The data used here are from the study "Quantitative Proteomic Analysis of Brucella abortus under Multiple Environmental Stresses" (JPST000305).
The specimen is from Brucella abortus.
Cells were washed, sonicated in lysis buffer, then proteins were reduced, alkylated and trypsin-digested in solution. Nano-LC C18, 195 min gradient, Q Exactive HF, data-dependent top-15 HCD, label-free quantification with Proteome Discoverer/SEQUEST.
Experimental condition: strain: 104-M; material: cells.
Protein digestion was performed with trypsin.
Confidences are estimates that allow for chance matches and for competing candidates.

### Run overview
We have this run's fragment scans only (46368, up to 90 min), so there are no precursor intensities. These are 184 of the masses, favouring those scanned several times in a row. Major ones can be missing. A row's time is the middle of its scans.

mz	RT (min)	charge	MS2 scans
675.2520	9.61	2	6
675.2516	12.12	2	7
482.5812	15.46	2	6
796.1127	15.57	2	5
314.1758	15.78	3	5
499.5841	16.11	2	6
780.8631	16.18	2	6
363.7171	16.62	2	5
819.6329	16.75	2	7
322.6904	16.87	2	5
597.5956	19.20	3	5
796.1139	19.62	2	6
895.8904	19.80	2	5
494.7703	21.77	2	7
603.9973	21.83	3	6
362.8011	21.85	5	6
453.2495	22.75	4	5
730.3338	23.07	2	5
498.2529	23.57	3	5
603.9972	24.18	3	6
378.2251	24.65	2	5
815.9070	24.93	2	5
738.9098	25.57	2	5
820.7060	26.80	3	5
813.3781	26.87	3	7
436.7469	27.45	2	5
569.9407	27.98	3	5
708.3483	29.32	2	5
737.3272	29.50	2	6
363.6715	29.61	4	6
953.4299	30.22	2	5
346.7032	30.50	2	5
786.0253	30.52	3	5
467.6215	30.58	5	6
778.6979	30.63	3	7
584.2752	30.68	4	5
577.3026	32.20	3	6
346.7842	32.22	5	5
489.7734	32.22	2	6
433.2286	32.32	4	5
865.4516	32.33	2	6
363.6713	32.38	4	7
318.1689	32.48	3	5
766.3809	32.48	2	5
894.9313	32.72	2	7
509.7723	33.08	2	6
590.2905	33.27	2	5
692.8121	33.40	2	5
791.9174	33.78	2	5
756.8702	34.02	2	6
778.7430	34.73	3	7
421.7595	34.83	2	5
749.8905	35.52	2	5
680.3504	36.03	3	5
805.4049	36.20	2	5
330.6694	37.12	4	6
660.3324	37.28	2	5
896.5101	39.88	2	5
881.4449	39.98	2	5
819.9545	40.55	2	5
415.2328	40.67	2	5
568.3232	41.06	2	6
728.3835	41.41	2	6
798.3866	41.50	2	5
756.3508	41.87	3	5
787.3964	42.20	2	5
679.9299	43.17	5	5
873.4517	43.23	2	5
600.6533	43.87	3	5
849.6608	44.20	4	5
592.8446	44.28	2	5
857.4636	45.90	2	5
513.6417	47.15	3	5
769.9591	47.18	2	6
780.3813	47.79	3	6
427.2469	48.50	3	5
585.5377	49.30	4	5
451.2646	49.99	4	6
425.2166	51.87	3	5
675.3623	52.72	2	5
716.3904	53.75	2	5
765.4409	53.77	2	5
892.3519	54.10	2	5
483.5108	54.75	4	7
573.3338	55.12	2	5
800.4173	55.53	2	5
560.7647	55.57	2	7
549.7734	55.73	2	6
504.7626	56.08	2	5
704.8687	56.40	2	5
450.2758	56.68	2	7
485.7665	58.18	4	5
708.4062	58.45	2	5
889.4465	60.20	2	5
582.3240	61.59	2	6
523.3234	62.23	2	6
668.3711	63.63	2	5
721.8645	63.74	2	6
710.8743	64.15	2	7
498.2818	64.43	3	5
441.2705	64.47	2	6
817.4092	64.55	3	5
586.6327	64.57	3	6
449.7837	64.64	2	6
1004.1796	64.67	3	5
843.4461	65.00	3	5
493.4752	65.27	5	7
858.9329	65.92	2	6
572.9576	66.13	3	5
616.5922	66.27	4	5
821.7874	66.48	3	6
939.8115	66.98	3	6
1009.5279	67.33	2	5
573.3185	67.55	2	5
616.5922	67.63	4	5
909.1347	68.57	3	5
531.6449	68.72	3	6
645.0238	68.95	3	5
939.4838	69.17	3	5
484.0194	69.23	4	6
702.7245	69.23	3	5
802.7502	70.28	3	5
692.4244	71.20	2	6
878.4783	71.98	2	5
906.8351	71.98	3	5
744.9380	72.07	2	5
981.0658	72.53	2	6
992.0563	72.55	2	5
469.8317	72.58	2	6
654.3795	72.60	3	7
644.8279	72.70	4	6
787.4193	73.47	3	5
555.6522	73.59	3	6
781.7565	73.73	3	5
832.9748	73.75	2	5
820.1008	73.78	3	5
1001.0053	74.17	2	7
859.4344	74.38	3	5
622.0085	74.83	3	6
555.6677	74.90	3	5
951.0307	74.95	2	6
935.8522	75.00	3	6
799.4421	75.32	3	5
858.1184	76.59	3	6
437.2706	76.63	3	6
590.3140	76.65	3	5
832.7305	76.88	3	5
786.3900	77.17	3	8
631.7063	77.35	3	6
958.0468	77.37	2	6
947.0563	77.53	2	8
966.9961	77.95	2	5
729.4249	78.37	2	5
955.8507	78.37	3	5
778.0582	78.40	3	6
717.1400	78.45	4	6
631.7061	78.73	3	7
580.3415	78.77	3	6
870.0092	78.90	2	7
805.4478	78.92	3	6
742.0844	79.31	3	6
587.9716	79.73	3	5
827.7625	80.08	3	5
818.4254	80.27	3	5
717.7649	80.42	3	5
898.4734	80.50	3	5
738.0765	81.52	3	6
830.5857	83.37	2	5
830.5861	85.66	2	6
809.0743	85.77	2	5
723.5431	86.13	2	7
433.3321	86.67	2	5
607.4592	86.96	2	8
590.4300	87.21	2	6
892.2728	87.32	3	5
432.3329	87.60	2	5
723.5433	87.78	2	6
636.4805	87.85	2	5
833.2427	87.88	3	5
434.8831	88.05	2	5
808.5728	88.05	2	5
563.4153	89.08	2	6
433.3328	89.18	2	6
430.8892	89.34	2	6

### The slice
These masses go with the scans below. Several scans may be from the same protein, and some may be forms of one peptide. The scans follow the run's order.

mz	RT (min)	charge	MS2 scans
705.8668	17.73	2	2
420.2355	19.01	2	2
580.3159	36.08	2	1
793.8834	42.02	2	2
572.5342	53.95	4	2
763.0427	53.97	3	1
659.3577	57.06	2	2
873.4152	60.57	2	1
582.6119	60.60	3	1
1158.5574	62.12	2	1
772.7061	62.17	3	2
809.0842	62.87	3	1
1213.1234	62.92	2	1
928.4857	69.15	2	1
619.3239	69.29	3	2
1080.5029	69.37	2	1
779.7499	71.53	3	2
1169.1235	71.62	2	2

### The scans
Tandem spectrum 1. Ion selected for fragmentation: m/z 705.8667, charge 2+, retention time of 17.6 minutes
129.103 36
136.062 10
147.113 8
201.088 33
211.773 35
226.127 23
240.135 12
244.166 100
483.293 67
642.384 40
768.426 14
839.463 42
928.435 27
First choice: AEENKADAVPAAPK (confidence 0.90)
Identified fragments: [(244.166, "y2"), (483.293, "y5"), (839.463, "y9"), (129.103, "y1-H2O"), (201.088, "b2"), (928.435, "b9"), (768.426, "y8"), (240.135, "int(PAA)"), (147.113, "y1")]

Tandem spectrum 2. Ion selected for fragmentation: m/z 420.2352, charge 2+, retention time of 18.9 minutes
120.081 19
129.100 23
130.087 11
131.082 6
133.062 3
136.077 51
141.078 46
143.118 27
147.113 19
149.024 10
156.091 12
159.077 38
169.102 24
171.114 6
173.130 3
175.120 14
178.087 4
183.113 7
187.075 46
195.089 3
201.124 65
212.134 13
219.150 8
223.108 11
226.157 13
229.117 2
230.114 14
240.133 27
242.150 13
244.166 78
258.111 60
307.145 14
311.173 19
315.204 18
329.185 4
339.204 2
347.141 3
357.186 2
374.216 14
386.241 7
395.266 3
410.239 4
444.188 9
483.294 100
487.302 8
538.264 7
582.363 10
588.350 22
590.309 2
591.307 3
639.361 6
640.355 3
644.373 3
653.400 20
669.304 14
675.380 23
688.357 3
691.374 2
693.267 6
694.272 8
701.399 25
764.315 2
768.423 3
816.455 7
Compared with scan 1, this peptide measures about 571.26 Da lighter. Shared peaks include that scan's y1, y2, y5 and y8.
First choice: ADAVPAAPK (confidence 0.99)
Identified fragments: [(483.294, "y5"), (244.166, "y2"), (258.111, "b3"), (159.077, "a2"), (240.133, "int(PAA)"), (653.400, "y7"), (147.113, "y1"), (315.204, "y3"), (230.114, "a3"), (226.157, "y2-H2O"), (242.150, "y5^2"), (130.087, "y1-NH3"), (582.363, "y6"), (386.241, "y4"), (768.423, "y8"), (339.204, "int(AVPA)")]
Probable co-eluting peptide: YSTLQAR, 2+, precursor 419.73. Ions: y1 175.120, y3 374.216, y4 487.302, y5 588.350, y6 675.380

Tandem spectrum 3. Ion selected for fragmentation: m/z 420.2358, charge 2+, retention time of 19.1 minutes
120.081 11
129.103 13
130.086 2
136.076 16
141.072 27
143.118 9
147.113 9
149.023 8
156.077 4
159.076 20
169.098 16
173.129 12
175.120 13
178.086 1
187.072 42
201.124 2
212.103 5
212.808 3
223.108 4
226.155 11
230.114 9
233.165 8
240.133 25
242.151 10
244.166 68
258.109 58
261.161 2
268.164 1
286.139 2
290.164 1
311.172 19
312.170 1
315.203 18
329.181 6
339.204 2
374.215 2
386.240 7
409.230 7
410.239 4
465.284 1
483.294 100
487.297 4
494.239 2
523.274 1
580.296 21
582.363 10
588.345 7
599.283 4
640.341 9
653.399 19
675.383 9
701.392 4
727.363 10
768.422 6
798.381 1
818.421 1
The same precursor as scan 2 and at about the same time. The peaks in common include that scan's y2, y3, y4, y5, y5^2, y6, y7 and y8.
First choice: ADAVPAAPK (confidence 0.99)
Identified fragments: [(483.294, "y5"), (244.166, "y2"), (258.109, "b3"), (187.072, "b2"), (240.133, "int(PAA)"), (159.076, "a2"), (653.399, "y7"), (315.203, "y3"), (169.098, "int(PA)"), (129.103, "y1-H2O"), (226.155, "y2-H2O"), (242.151, "y5^2"), (582.363, "y6"), (230.114, "a3"), (147.113, "y1"), (386.240, "y4"), (768.422, "y8"), (286.139, "int(DAV)"), (130.086, "y1-NH3"), (339.204, "int(AVPA)")]
Probable co-eluting peptide: YSTLQAR, 2+, precursor 419.73. Ions: y1 175.120, y3 374.215, y4 487.297, y5 588.345, y6 675.383

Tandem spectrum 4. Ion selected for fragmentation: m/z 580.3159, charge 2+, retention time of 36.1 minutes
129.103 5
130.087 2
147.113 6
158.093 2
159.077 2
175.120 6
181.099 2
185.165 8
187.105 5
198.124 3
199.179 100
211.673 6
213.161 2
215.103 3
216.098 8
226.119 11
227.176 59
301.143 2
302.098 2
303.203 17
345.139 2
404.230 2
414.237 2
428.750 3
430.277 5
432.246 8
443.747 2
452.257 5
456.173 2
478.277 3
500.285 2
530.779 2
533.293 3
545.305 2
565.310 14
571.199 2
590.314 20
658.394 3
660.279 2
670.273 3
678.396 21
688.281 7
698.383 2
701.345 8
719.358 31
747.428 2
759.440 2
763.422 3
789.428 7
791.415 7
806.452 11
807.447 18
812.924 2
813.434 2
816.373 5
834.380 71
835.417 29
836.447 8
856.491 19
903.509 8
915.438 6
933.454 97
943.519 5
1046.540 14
First choice: LLVDEGTEGVK (confidence 0.99)
Identified fragments: [(199.179, "a2"), (933.454, "y9"), (834.380, "y8"), (227.176, "b2"), (719.358, "y7"), (590.314, "y6"), (303.203, "y3"), (1046.540, "y10"), (185.165, "int(LV-CO)"), (432.246, "y4"), (701.345, "y7-H2O"), (915.438, "y9-H2O"), (147.113, "y1"), (129.103, "y1-H2O"), (816.373, "y8-H2O"), (533.293, "y5"), (215.103, "int(VD)"), (414.237, "y4-H2O"), (302.098, "int(DEG)"), (130.087, "y1-NH3"), (159.077, "int(GT)"), (213.161, "int(LV)"), (345.139, "int(GTEG)")]

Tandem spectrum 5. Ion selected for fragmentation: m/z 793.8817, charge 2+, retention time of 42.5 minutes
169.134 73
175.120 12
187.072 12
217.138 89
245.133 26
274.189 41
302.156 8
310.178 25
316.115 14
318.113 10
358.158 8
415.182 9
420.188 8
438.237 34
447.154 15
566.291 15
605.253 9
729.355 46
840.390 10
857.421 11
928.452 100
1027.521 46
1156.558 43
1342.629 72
First choice: IMGEEVAQYQGAYK (confidence 0.99)
Identified fragments: [(928.452, "y8"), (217.138, "a2"), (1342.629, "y12"), (1027.521, "y9"), (729.355, "y6"), (1156.558, "y10"), (438.237, "y4"), (245.133, "b2"), (310.178, "y2"), (566.291, "y5"), (447.154, "int(MGEE)"), (316.115, "int(GEE)"), (187.072, "int(GE)"), (857.421, "y7"), (840.390, "b8-H2O"), (318.113, "int(MGE)"), (415.182, "int(GEEV)"), (302.156, "b3"), (420.188, "int(QYQ)"), (358.158, "int(EEV)")]

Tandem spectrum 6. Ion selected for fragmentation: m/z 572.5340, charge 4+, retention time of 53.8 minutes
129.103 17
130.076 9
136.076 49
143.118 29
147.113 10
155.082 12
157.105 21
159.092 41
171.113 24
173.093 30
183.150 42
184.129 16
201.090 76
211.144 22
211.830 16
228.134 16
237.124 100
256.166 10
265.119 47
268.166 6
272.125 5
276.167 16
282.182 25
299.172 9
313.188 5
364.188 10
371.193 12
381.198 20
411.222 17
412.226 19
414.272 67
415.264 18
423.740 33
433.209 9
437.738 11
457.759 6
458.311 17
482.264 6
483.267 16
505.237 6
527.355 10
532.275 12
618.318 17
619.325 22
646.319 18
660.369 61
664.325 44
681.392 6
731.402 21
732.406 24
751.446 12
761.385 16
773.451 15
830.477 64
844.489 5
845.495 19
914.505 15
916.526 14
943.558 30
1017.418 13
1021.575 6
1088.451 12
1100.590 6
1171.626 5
First choice: VAAQHSQC[Carbamidomethyl]YAAWYSHIPGLK (confidence 0.90)
Identified fragments: [(414.272, "y4"), (136.076, "Imm-Y"), (159.092, "Imm-W"), (143.118, "a2"), (171.113, "b2"), (129.103, "y1-H2O"), (914.505, "y8"), (751.446, "y7"), (527.355, "y5"), (147.113, "y1"), (1100.590, "y9"), (457.759, "y8^2"), (1171.626, "y10")]

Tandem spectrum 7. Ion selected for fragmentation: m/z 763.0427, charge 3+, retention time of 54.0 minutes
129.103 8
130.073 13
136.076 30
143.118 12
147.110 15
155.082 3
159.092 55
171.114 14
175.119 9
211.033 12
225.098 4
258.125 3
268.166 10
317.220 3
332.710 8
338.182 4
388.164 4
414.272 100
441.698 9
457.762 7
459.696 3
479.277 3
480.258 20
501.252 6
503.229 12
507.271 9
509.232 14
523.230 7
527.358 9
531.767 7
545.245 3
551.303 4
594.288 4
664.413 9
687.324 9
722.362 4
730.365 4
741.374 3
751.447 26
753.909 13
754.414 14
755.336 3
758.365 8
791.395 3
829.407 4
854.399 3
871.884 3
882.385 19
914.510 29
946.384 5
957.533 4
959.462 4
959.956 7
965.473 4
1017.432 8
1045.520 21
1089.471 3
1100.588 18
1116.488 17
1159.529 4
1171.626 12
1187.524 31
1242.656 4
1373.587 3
Same neutral mass as scan 6, at another charge and at about the same time. The peaks in common include scan 6's y1, y4, y5, y7, y8, y8^2, y9 and y10.
First choice: VAAQHSQC[Carbamidomethyl]YAAWYSHIPGLK (confidence 0.99)
Identified fragments: [(414.272, "y4"), (159.092, "Imm-W"), (1187.524, "b11"), (136.076, "Imm-Y"), (914.510, "y8"), (751.447, "y7"), (882.385, "b8"), (1100.588, "y9"), (1116.488, "b10"), (147.110, "y1"), (171.114, "b2"), (143.118, "a2"), (1171.626, "y10"), (268.166, "int(IPG)"), (441.698, "b8^2"), (507.271, "b5"), (527.358, "y5"), (664.413, "y6"), (129.103, "y1-H2O"), (332.710, "y6^2"), (959.956, "y16^2 iso1"), (523.230, "b9^2"), (457.762, "y8^2"), (388.164, "int(YSH)"), (722.362, "b7"), (959.462, "y16^2"), (1159.529, "a11"), (338.182, "int(SHI)"), (225.098, "int(HS)"), (1242.656, "y11"), (594.288, "b6"), (155.082, "int(PG)"), (871.884, "b15-H2O^2"), (1373.587, "b12"), (317.220, "y3"), (258.125, "int(AW)"), (854.399, "a8")]

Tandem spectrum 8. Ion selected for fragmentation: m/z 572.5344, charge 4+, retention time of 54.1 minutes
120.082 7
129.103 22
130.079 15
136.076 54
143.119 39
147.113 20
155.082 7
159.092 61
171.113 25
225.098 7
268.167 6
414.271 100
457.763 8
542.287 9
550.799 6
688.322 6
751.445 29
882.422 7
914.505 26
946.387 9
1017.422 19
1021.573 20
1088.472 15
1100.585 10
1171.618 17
The same precursor as scan 6 and at about the same time. Recurring here: that scan's b2, y1, y4, y7, y8, y8^2, y9 and y10.
First choice: VAAQHSQC[Carbamidomethyl]YAAWYSHIPGLK (confidence 0.90)
Identified fragments: [(414.271, "y4"), (159.092, "Imm-W"), (136.076, "Imm-Y"), (143.119, "a2"), (751.445, "y7"), (914.505, "y8"), (171.113, "b2"), (129.103, "y1-H2O"), (147.113, "y1"), (1171.618, "y10"), (1100.585, "y9"), (542.287, "y9-NH3^2"), (457.763, "y8^2"), (225.098, "int(HS)"), (155.082, "int(PG)"), (882.422, "y15-NH3^2"), (550.799, "y9^2"), (268.167, "int(IPG)")]

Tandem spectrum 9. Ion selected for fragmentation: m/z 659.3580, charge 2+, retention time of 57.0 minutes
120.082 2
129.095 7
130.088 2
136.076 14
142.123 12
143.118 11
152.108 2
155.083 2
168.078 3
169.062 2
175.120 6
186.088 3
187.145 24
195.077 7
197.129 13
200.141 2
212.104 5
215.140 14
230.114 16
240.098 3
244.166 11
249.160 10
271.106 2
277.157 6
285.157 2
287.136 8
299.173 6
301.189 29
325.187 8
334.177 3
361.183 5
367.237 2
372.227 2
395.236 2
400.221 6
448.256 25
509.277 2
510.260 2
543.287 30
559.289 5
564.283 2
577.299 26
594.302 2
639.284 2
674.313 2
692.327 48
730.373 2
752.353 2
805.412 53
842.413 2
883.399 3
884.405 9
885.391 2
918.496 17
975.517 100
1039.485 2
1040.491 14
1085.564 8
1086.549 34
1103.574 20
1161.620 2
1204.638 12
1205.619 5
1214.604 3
First choice: ITQGLLDEFGPK (confidence 0.99)
Identified fragments: [(975.517, "y9"), (805.412, "y7"), (692.327, "y6"), (1086.549, "y10-NH3"), (543.287, "y10-H2O^2"), (301.189, "y3"), (577.299, "y5"), (448.256, "y4"), (187.145, "a2"), (1103.574, "y10"), (918.496, "y8"), (230.114, "int(TQ)"), (215.140, "b2"), (197.129, "b2-H2O"), (244.166, "y2"), (1085.564, "y10-H2O"), (287.136, "int(TQG)"), (325.187, "b3-H2O"), (299.173, "int(QGL)"), (400.221, "b4"), (559.289, "y5-H2O"), (212.104, "int(TQ-H2O)"), (186.088, "int(QG)"), (372.227, "a4"), (674.313, "y6-H2O"), (130.088, "y1-NH3"), (594.302, "y11-NH3^2"), (155.083, "int(GP)"), (120.082, "Imm-F")]

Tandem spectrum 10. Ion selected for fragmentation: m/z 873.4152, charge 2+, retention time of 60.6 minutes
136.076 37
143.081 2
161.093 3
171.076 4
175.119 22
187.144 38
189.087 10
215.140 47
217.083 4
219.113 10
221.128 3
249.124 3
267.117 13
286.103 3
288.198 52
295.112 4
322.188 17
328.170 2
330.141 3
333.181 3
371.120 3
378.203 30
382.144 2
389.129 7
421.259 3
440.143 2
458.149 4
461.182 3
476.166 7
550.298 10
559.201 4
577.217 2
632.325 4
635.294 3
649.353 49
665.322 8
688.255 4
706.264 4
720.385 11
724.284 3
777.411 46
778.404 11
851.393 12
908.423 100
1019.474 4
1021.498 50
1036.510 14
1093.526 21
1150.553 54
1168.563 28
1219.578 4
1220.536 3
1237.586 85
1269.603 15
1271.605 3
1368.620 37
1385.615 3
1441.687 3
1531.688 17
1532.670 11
First choice: TLYMSGGQMGAPMVFR (confidence 0.99)
Identified fragments: [(1237.586, "y12"), (1150.553, "y11"), (649.353, "y5"), (215.140, "b2"), (777.411, "y7"), (187.144, "a2"), (1368.620, "y13"), (136.076, "Imm-Y"), (378.203, "b3"), (175.119, "y1"), (1093.526, "y10"), (322.188, "y2"), (1531.688, "y14"), (1036.510, "y9"), (267.117, "int(YM-CO)"), (720.385, "y6"), (295.112, "int(YM)"), (632.325, "y5-NH3"), (1219.578, "y12-H2O"), (1019.474, "y9-NH3"), (421.259, "y3"), (635.294, "b6-H2O"), (330.141, "int(SGGQ)"), (382.144, "int(YMS)"), (328.170, "int(PMV)")]

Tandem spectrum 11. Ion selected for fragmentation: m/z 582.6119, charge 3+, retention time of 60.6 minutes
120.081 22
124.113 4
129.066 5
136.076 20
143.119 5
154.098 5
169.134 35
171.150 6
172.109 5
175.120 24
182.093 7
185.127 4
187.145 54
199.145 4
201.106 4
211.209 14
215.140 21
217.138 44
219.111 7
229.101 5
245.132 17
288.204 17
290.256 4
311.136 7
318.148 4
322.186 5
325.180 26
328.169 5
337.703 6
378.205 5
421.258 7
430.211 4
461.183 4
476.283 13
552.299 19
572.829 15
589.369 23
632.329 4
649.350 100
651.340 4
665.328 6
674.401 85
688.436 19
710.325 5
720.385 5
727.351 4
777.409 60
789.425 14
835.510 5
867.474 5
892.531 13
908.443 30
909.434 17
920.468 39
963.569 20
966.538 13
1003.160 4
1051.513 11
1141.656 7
Same neutral mass as scan 10, at another charge and at about the same time. The peaks in common include scan 10's b2, b3, y1, y2, y3, y5, y6 and y7.
First choice: TLYMSGGQMGAPMVFR (confidence 0.99)
Identified fragments: [(649.350, "y5"), (777.409, "y7"), (187.145, "a2"), (908.443, "y8"), (325.180, "y5^2"), (175.120, "y1"), (120.081, "Imm-F"), (215.140, "b2"), (136.076, "Imm-Y"), (552.299, "y4"), (421.258, "y3"), (322.186, "y2"), (710.325, "b7"), (720.385, "y6"), (378.205, "b3"), (328.169, "int(PMV)"), (129.066, "int(GA)"), (229.101, "int(PM)"), (201.106, "int(PM-CO)"), (632.329, "y5-NH3")]
Probable co-eluting peptide: IMMDPALFAR, 2+, precursor 582.80. Ions: b2 245.132, y6 674.401, y7 789.425, y8 920.468, y9 1051.513

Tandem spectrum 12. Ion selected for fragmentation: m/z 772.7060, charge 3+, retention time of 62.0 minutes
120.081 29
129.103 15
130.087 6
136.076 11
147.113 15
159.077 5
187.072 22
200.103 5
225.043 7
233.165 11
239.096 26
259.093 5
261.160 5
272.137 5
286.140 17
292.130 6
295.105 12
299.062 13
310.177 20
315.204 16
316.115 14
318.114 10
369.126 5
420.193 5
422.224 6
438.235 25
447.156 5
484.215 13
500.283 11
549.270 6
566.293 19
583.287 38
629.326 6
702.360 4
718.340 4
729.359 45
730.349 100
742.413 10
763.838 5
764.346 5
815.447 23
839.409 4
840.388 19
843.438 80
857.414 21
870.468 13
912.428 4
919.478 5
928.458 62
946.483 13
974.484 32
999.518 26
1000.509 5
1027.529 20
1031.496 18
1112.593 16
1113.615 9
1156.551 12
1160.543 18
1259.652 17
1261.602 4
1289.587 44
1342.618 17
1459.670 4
Against scan 5, this peptide measures about 729.35 Da heavier. Recurring here: scan 5's y4, y5, y6, y7, y8, y9, y10 and y12. Shifted by that mass: scan 5's b2 to 974.484 (b8 here), b3 to 1031.496 (b9 here).
First choice: RDPDVFIMGEEVAQYQGAYK (confidence 0.99)
Identified fragments: [(730.349, "b6"), (843.438, "b7"), (928.458, "y8"), (729.359, "y6"), (1289.587, "b11"), (583.287, "b5"), (974.484, "b8"), (120.081, "Imm-F"), (438.235, "y4"), (815.447, "a7"), (187.072, "int(GE)"), (857.414, "y7"), (310.177, "y2"), (1027.529, "y9"), (840.388, "y7-NH3"), (566.293, "y5"), (1160.543, "b10"), (1031.496, "b9"), (1342.618, "y12"), (147.113, "y1"), (129.103, "y1-H2O"), (316.115, "int(GEE)"), (484.215, "b4"), (946.483, "a8"), (1156.551, "y10"), (136.076, "Imm-Y"), (233.165, "int(FI-CO)"), (318.114, "int(MGE)"), (549.270, "y5-NH3"), (292.130, "int(QY)"), (422.224, "b7^2"), (130.087, "y1-NH3"), (261.160, "int(FI)"), (447.156, "int(MGEE)"), (259.093, "int(EE)"), (200.103, "int(AQ)"), (159.077, "int(GE-CO)"), (272.137, "b2"), (1459.670, "b13"), (702.360, "a6")]

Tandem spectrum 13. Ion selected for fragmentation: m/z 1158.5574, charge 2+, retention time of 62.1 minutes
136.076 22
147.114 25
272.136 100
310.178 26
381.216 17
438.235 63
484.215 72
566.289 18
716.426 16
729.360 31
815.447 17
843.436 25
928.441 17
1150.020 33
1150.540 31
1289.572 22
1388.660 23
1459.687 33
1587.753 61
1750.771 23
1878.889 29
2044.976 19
The same neutral mass as scan 12, at another charge and at about the same time. Shared peaks include scan 12's b11, b13, y1, y2, y4, y5, y6 and y8.
First choice: RDPDVFIMGEEVAQYQGAYK (confidence 0.99)
Identified fragments: [(272.136, "b2"), (484.215, "b4"), (438.235, "y4"), (1587.753, "b14"), (1459.687, "b13"), (1150.020, "precursor-NH3^2"), (729.360, "y6"), (1878.889, "b16"), (310.178, "y2"), (843.436, "b7"), (147.114, "y1"), (1388.660, "b12"), (1289.572, "b11"), (136.076, "Imm-Y"), (2044.976, "y18"), (566.289, "y5"), (381.216, "y3"), (928.441, "y8"), (815.447, "a7")]

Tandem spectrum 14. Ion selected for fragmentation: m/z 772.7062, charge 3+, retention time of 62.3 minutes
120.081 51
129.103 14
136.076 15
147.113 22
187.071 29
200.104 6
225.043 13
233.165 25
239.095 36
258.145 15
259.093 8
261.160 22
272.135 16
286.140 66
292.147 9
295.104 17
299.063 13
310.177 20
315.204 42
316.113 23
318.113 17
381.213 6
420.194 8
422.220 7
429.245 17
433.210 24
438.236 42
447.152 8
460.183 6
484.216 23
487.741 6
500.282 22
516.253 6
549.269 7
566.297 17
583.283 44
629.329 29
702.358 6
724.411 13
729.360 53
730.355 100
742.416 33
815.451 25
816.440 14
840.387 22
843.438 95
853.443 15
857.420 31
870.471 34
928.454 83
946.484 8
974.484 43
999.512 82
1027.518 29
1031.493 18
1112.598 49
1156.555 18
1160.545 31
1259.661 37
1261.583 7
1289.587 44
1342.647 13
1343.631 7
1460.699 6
Same precursor as scan 12 and at about the same time. Recurring here: that scan's y4, y5, y6, y7, y8, y9, y10 and y12.
First choice: RDPDVFIMGEEVAQYQGAYK (confidence 0.99)
Identified fragments: [(730.355, "b6"), (843.438, "b7"), (928.454, "y8"), (729.360, "y6"), (120.081, "Imm-F"), (1289.587, "b11"), (583.283, "b5"), (974.484, "b8"), (438.236, "y4"), (1160.545, "b10"), (857.420, "y7"), (1027.518, "y9"), (187.071, "int(GE)"), (233.165, "int(FI-CO)"), (484.216, "b4"), (316.113, "int(GEE)"), (147.113, "y1"), (840.387, "y7-NH3"), (261.160, "int(FI)"), (310.177, "y2"), (1156.555, "y10"), (1031.493, "b9"), (566.297, "y5"), (318.113, "int(MGE)"), (272.135, "b2"), (136.076, "Imm-Y"), (129.103, "y1-H2O"), (1342.647, "y12"), (292.147, "b5^2"), (946.484, "a8"), (259.093, "int(EE)"), (549.269, "y5-NH3"), (422.220, "b7^2"), (1261.583, "a11"), (516.253, "b9^2"), (200.104, "int(AQ)"), (381.213, "y3"), (487.741, "b8^2"), (702.358, "a6")]

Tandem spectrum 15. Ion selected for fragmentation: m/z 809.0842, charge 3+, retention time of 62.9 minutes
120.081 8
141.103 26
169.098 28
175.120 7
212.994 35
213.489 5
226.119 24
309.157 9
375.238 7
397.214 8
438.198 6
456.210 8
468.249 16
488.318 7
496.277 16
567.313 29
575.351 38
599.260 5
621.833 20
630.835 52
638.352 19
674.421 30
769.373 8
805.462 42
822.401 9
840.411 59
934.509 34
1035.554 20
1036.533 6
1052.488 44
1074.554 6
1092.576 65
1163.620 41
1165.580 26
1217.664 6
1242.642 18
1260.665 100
First choice: APAVEVASDPDIPAGTEMVSLTVR (confidence 0.99)
Identified fragments: [(1260.665, "y12"), (1092.576, "y10"), (840.411, "b9"), (630.835, "y12^2"), (1052.488, "b11"), (805.462, "y7"), (1163.620, "y11"), (575.351, "y5"), (934.509, "y8"), (674.421, "y6"), (567.313, "b6"), (169.098, "b2"), (141.103, "a2"), (1165.580, "b12"), (226.119, "int(PAG)"), (1035.554, "y9"), (621.833, "y12-H2O^2"), (638.352, "b7"), (1242.642, "y12-H2O"), (468.249, "b5"), (496.277, "int(PAVEV)"), (822.401, "b9-H2O"), (456.210, "int(PAGTE)"), (175.120, "y1"), (488.318, "y4"), (375.238, "y3"), (1074.554, "y10-H2O")]

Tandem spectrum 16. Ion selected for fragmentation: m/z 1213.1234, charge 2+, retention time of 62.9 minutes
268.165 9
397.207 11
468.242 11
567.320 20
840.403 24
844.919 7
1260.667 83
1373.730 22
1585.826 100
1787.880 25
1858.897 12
Same neutral mass as scan 15, in a different charge state and at about the same time. Recurring here: scan 15's b5, b6, b9 and y12.
First choice: APAVEVASDPDIPAGTEMVSLTVR (confidence 0.90)
Identified fragments: [(1585.826, "y15"), (1260.667, "y12"), (1787.880, "y17"), (840.403, "b9"), (1373.730, "y13"), (567.320, "b6"), (1858.897, "y18"), (397.207, "int(PAVE)"), (468.242, "b5"), (268.165, "int(PAV)")]

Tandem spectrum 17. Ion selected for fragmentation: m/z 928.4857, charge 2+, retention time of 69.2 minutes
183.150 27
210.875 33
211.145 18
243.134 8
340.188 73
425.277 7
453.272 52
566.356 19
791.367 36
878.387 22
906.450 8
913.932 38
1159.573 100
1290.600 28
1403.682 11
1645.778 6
First choice: PIEILMPALSPTMEEGK (confidence 0.90)
Identified fragments: [(1159.573, "y11"), (340.188, "b3"), (453.272, "b4"), (791.367, "y7"), (1290.600, "y12"), (183.150, "a2"), (878.387, "y8"), (566.356, "b5"), (211.145, "b2"), (1403.682, "y13"), (243.134, "int(IE)"), (425.277, "a4")]

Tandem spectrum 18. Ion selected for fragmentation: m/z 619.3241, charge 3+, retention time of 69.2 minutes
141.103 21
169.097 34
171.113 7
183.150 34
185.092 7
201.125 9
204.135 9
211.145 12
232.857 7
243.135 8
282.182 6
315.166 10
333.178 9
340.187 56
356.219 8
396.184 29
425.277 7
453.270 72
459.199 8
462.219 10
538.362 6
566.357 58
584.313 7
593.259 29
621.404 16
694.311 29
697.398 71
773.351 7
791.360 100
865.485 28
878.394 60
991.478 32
The same neutral mass as scan 17, at another charge and at about the same time. The peaks in common include scan 17's b2, b3, b4, b5, y7 and y8.
First choice: PIEILMPALSPTMEEGK (confidence 0.99)
Identified fragments: [(791.360, "y7"), (453.270, "b4"), (697.398, "b6"), (878.394, "y8"), (566.357, "b5"), (340.187, "b3"), (183.150, "a2"), (169.097, "int(PA)"), (991.478, "y9"), (694.311, "y6"), (593.259, "y5"), (396.184, "y7^2"), (865.485, "b8"), (141.103, "int(PA-CO)"), (211.145, "b2"), (315.166, "y3-H2O"), (462.219, "y4"), (333.178, "y3"), (201.125, "int(LS)"), (204.135, "y2"), (356.219, "int(IEI)"), (243.135, "int(IE)"), (773.351, "y7-H2O"), (425.277, "a4"), (185.092, "int(SP)"), (538.362, "a5"), (282.182, "int(PAL)")]

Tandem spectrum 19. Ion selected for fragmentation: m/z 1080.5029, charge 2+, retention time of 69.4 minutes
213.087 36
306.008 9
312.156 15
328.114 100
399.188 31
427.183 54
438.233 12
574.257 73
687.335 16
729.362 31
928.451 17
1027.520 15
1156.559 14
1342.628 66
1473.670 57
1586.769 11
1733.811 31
Against scan 12, the neutral mass is about 156.10 Da lighter. Shared peaks include scan 12's y4, y6, y8, y9, y10 and y12. Moved by the same mass: that scan's b4 to 328.114 (b3 here), b5 to 427.183 (b4 here), b6 to 574.257 (b5 here), b7 to 687.335 (b6 here).
First choice: DPDVFIMGEEVAQYQGAYK (confidence 0.99)
Identified fragments: [(328.114, "b3"), (574.257, "b5"), (1342.628, "y12"), (1473.670, "y13"), (427.183, "b4"), (213.087, "b2"), (399.188, "a4"), (1733.811, "y15"), (729.362, "y6"), (928.451, "y8"), (687.335, "b6"), (312.156, "int(PDV)"), (1027.520, "y9"), (1156.559, "y10"), (438.233, "y4"), (1586.769, "y14")]

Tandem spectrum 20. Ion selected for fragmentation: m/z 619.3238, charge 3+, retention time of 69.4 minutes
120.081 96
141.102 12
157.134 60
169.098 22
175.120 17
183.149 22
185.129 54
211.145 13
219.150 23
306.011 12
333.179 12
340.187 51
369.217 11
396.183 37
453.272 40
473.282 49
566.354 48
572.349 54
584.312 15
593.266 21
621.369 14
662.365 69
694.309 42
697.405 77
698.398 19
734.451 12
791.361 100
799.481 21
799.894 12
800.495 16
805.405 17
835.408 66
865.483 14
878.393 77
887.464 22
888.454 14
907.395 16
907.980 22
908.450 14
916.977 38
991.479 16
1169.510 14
The same precursor as scan 18 and at about the same time. Shared peaks include that scan's b8, y3, y5, y6, y7, y7^2, y8 and y9.
First choice: PIEILMPALSPTMEEGK (confidence 0.99)
Identified fragments: [(791.361, "y7"), (697.405, "b6"), (878.393, "y8"), (157.134, "int(AL-CO)"), (185.129, "int(AL)"), (340.187, "b3"), (566.354, "b5"), (694.309, "y6"), (453.272, "b4"), (396.183, "y7^2"), (183.149, "a2"), (169.098, "int(PA)"), (593.266, "y5"), (991.479, "y9"), (865.483, "b8"), (211.145, "b2"), (333.179, "y3"), (141.102, "int(PA-CO)")]

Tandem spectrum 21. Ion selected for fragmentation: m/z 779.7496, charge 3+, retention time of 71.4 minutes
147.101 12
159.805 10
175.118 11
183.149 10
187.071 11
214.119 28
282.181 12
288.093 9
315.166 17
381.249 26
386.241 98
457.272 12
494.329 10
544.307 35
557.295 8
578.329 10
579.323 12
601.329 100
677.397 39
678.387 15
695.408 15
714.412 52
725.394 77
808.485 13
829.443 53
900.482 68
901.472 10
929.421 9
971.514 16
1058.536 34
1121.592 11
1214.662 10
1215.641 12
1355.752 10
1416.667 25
First choice: VNTPIAVLLGDGESAADIGSAPAAK (confidence 0.99)
Identified fragments: [(601.329, "y7"), (386.241, "y4"), (900.482, "y10"), (829.443, "y9"), (714.412, "y8"), (677.397, "b7-H2O"), (544.307, "y6"), (1058.536, "y12"), (214.119, "b2"), (381.249, "int(PIAV)"), (1416.667, "y16"), (315.166, "b3"), (971.514, "y11"), (695.408, "b7"), (678.387, "b7-NH3"), (808.485, "b8"), (579.323, "b6-NH3"), (457.272, "y5"), (282.181, "int(PIA)"), (187.071, "int(GE)"), (494.329, "int(PIAVL)"), (578.329, "b6-H2O")]

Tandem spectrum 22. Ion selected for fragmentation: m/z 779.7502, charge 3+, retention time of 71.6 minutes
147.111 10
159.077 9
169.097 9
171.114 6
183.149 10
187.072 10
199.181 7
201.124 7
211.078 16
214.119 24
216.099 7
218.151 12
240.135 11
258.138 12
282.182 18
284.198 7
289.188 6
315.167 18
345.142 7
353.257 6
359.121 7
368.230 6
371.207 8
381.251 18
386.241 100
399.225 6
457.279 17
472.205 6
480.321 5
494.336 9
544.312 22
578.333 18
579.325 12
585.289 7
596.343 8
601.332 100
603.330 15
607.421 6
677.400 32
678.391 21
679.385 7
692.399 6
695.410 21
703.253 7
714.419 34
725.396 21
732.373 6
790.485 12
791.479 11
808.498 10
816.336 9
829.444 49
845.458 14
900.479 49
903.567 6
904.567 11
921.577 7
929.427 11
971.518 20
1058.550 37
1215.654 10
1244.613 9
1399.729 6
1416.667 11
Same precursor as scan 21 and at about the same time. The peaks in common include that scan's y6, y7, y8, y9, y10, y11, y12 and y16.
First choice: VNTPIAVLLGDGESAADIGSAPAAK (confidence 0.99)
Identified fragments: [(386.241, "y4"), (601.332, "y7"), (829.444, "y9"), (900.479, "y10"), (1058.550, "y12"), (714.419, "y8"), (677.400, "b7-H2O"), (214.119, "b2"), (544.312, "y6"), (678.391, "b7-NH3"), (695.410, "b7"), (971.518, "y11"), (578.333, "b6-H2O"), (315.167, "b3"), (381.251, "int(PIAV)"), (282.182, "int(PIA)"), (457.279, "y5"), (790.485, "b8-H2O"), (218.151, "y2"), (1416.667, "y16"), (240.135, "int(APA)"), (187.072, "int(GE)"), (147.111, "y1"), (808.498, "b8"), (159.077, "int(SA)"), (169.097, "int(AP)"), (1244.613, "y14"), (494.336, "int(PIAVL)"), (596.343, "b6"), (921.577, "b9"), (359.121, "int(GDGE)"), (216.099, "int(NT)"), (345.142, "int(GESA)"), (585.289, "y13-H2O^2"), (201.124, "y2-NH3"), (284.198, "int(IAV)"), (607.421, "int(PIAVLL)"), (399.225, "int(LLGD)"), (903.567, "b9-H2O"), (171.114, "int(AV)"), (289.188, "y3"), (368.230, "y4-H2O")]

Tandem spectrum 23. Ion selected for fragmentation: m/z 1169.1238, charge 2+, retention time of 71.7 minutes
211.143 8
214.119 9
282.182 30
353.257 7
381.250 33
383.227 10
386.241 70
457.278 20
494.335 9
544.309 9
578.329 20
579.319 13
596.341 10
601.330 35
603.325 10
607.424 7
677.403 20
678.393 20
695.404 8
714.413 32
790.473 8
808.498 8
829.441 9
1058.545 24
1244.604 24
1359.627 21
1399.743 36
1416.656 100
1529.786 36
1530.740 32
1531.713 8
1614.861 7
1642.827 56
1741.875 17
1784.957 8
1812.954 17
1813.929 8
The same neutral mass as scan 22, at another charge and at about the same time. The peaks in common include that scan's y5, y6, y7, y8, y9, y12, y14 and y16.
First choice: VNTPIAVLLGDGESAADIGSAPAAK (confidence 0.99)
Identified fragments: [(1416.656, "y16"), (386.241, "y4"), (1642.827, "y18"), (601.330, "y7"), (381.250, "int(PIAV)"), (714.413, "y8"), (282.182, "int(PIA)"), (1244.604, "y14"), (1058.545, "y12"), (1359.627, "y15"), (457.278, "y5"), (677.403, "b7-H2O"), (678.393, "b7-NH3"), (578.329, "b6-H2O"), (1812.954, "y20"), (1741.875, "y19"), (579.319, "b6-NH3"), (383.227, "int(TPIA)"), (596.341, "b6"), (494.335, "int(PIAVL)"), (214.119, "b2"), (829.441, "y9"), (544.309, "y6"), (808.498, "b8"), (695.404, "b7"), (790.473, "b8-H2O"), (211.143, "int(PI)")]

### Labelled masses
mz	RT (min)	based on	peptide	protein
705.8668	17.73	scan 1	AEENKADAVPAAPK	pdhB
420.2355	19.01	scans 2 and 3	ADAVPAAPK	pdhB
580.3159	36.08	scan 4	LLVDEGTEGVK	pdhB
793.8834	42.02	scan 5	IMGEEVAQYQGAYK	pdhB
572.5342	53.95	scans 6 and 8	VAAQHSQC[Carbamidomethyl]YAAWYSHIPGLK	pdhB
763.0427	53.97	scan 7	VAAQHSQC[Carbamidomethyl]YAAWYSHIPGLK	pdhB
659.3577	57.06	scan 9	ITQGLLDEFGPK	pdhB
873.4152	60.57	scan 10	TLYMSGGQMGAPMVFR	pdhB
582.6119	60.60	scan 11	TLYMSGGQMGAPMVFR	pdhB
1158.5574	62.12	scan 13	RDPDVFIMGEEVAQYQGAYK	pdhB
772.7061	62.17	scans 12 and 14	RDPDVFIMGEEVAQYQGAYK	pdhB
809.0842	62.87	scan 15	APAVEVASDPDIPAGTEMVSLTVR	pdhB
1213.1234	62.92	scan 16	APAVEVASDPDIPAGTEMVSLTVR	pdhB
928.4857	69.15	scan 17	PIEILMPALSPTMEEGK	pdhB
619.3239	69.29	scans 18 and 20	PIEILMPALSPTMEEGK	pdhB
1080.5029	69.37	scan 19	DPDVFIMGEEVAQYQGAYK	pdhB
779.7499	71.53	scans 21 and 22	VNTPIAVLLGDGESAADIGSAPAAK	pdhB
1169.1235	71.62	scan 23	VNTPIAVLLGDGESAADIGSAPAAK	pdhB

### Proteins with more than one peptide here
- Scans 1, 2, 3, 4, 5, 6, 7, 8, 9, 10, 11, 12, 13, 14, 15, 16, 17, 18, 19, 20, 21, 22 and 23: 12 peptides of Pyruvate dehydrogenase E1 component subunit beta (pdhB, Q57D11). These scans cover residues 2-18, 59-94, 104-141, 154-185, 235-250 and 259-278 of its 461 residues.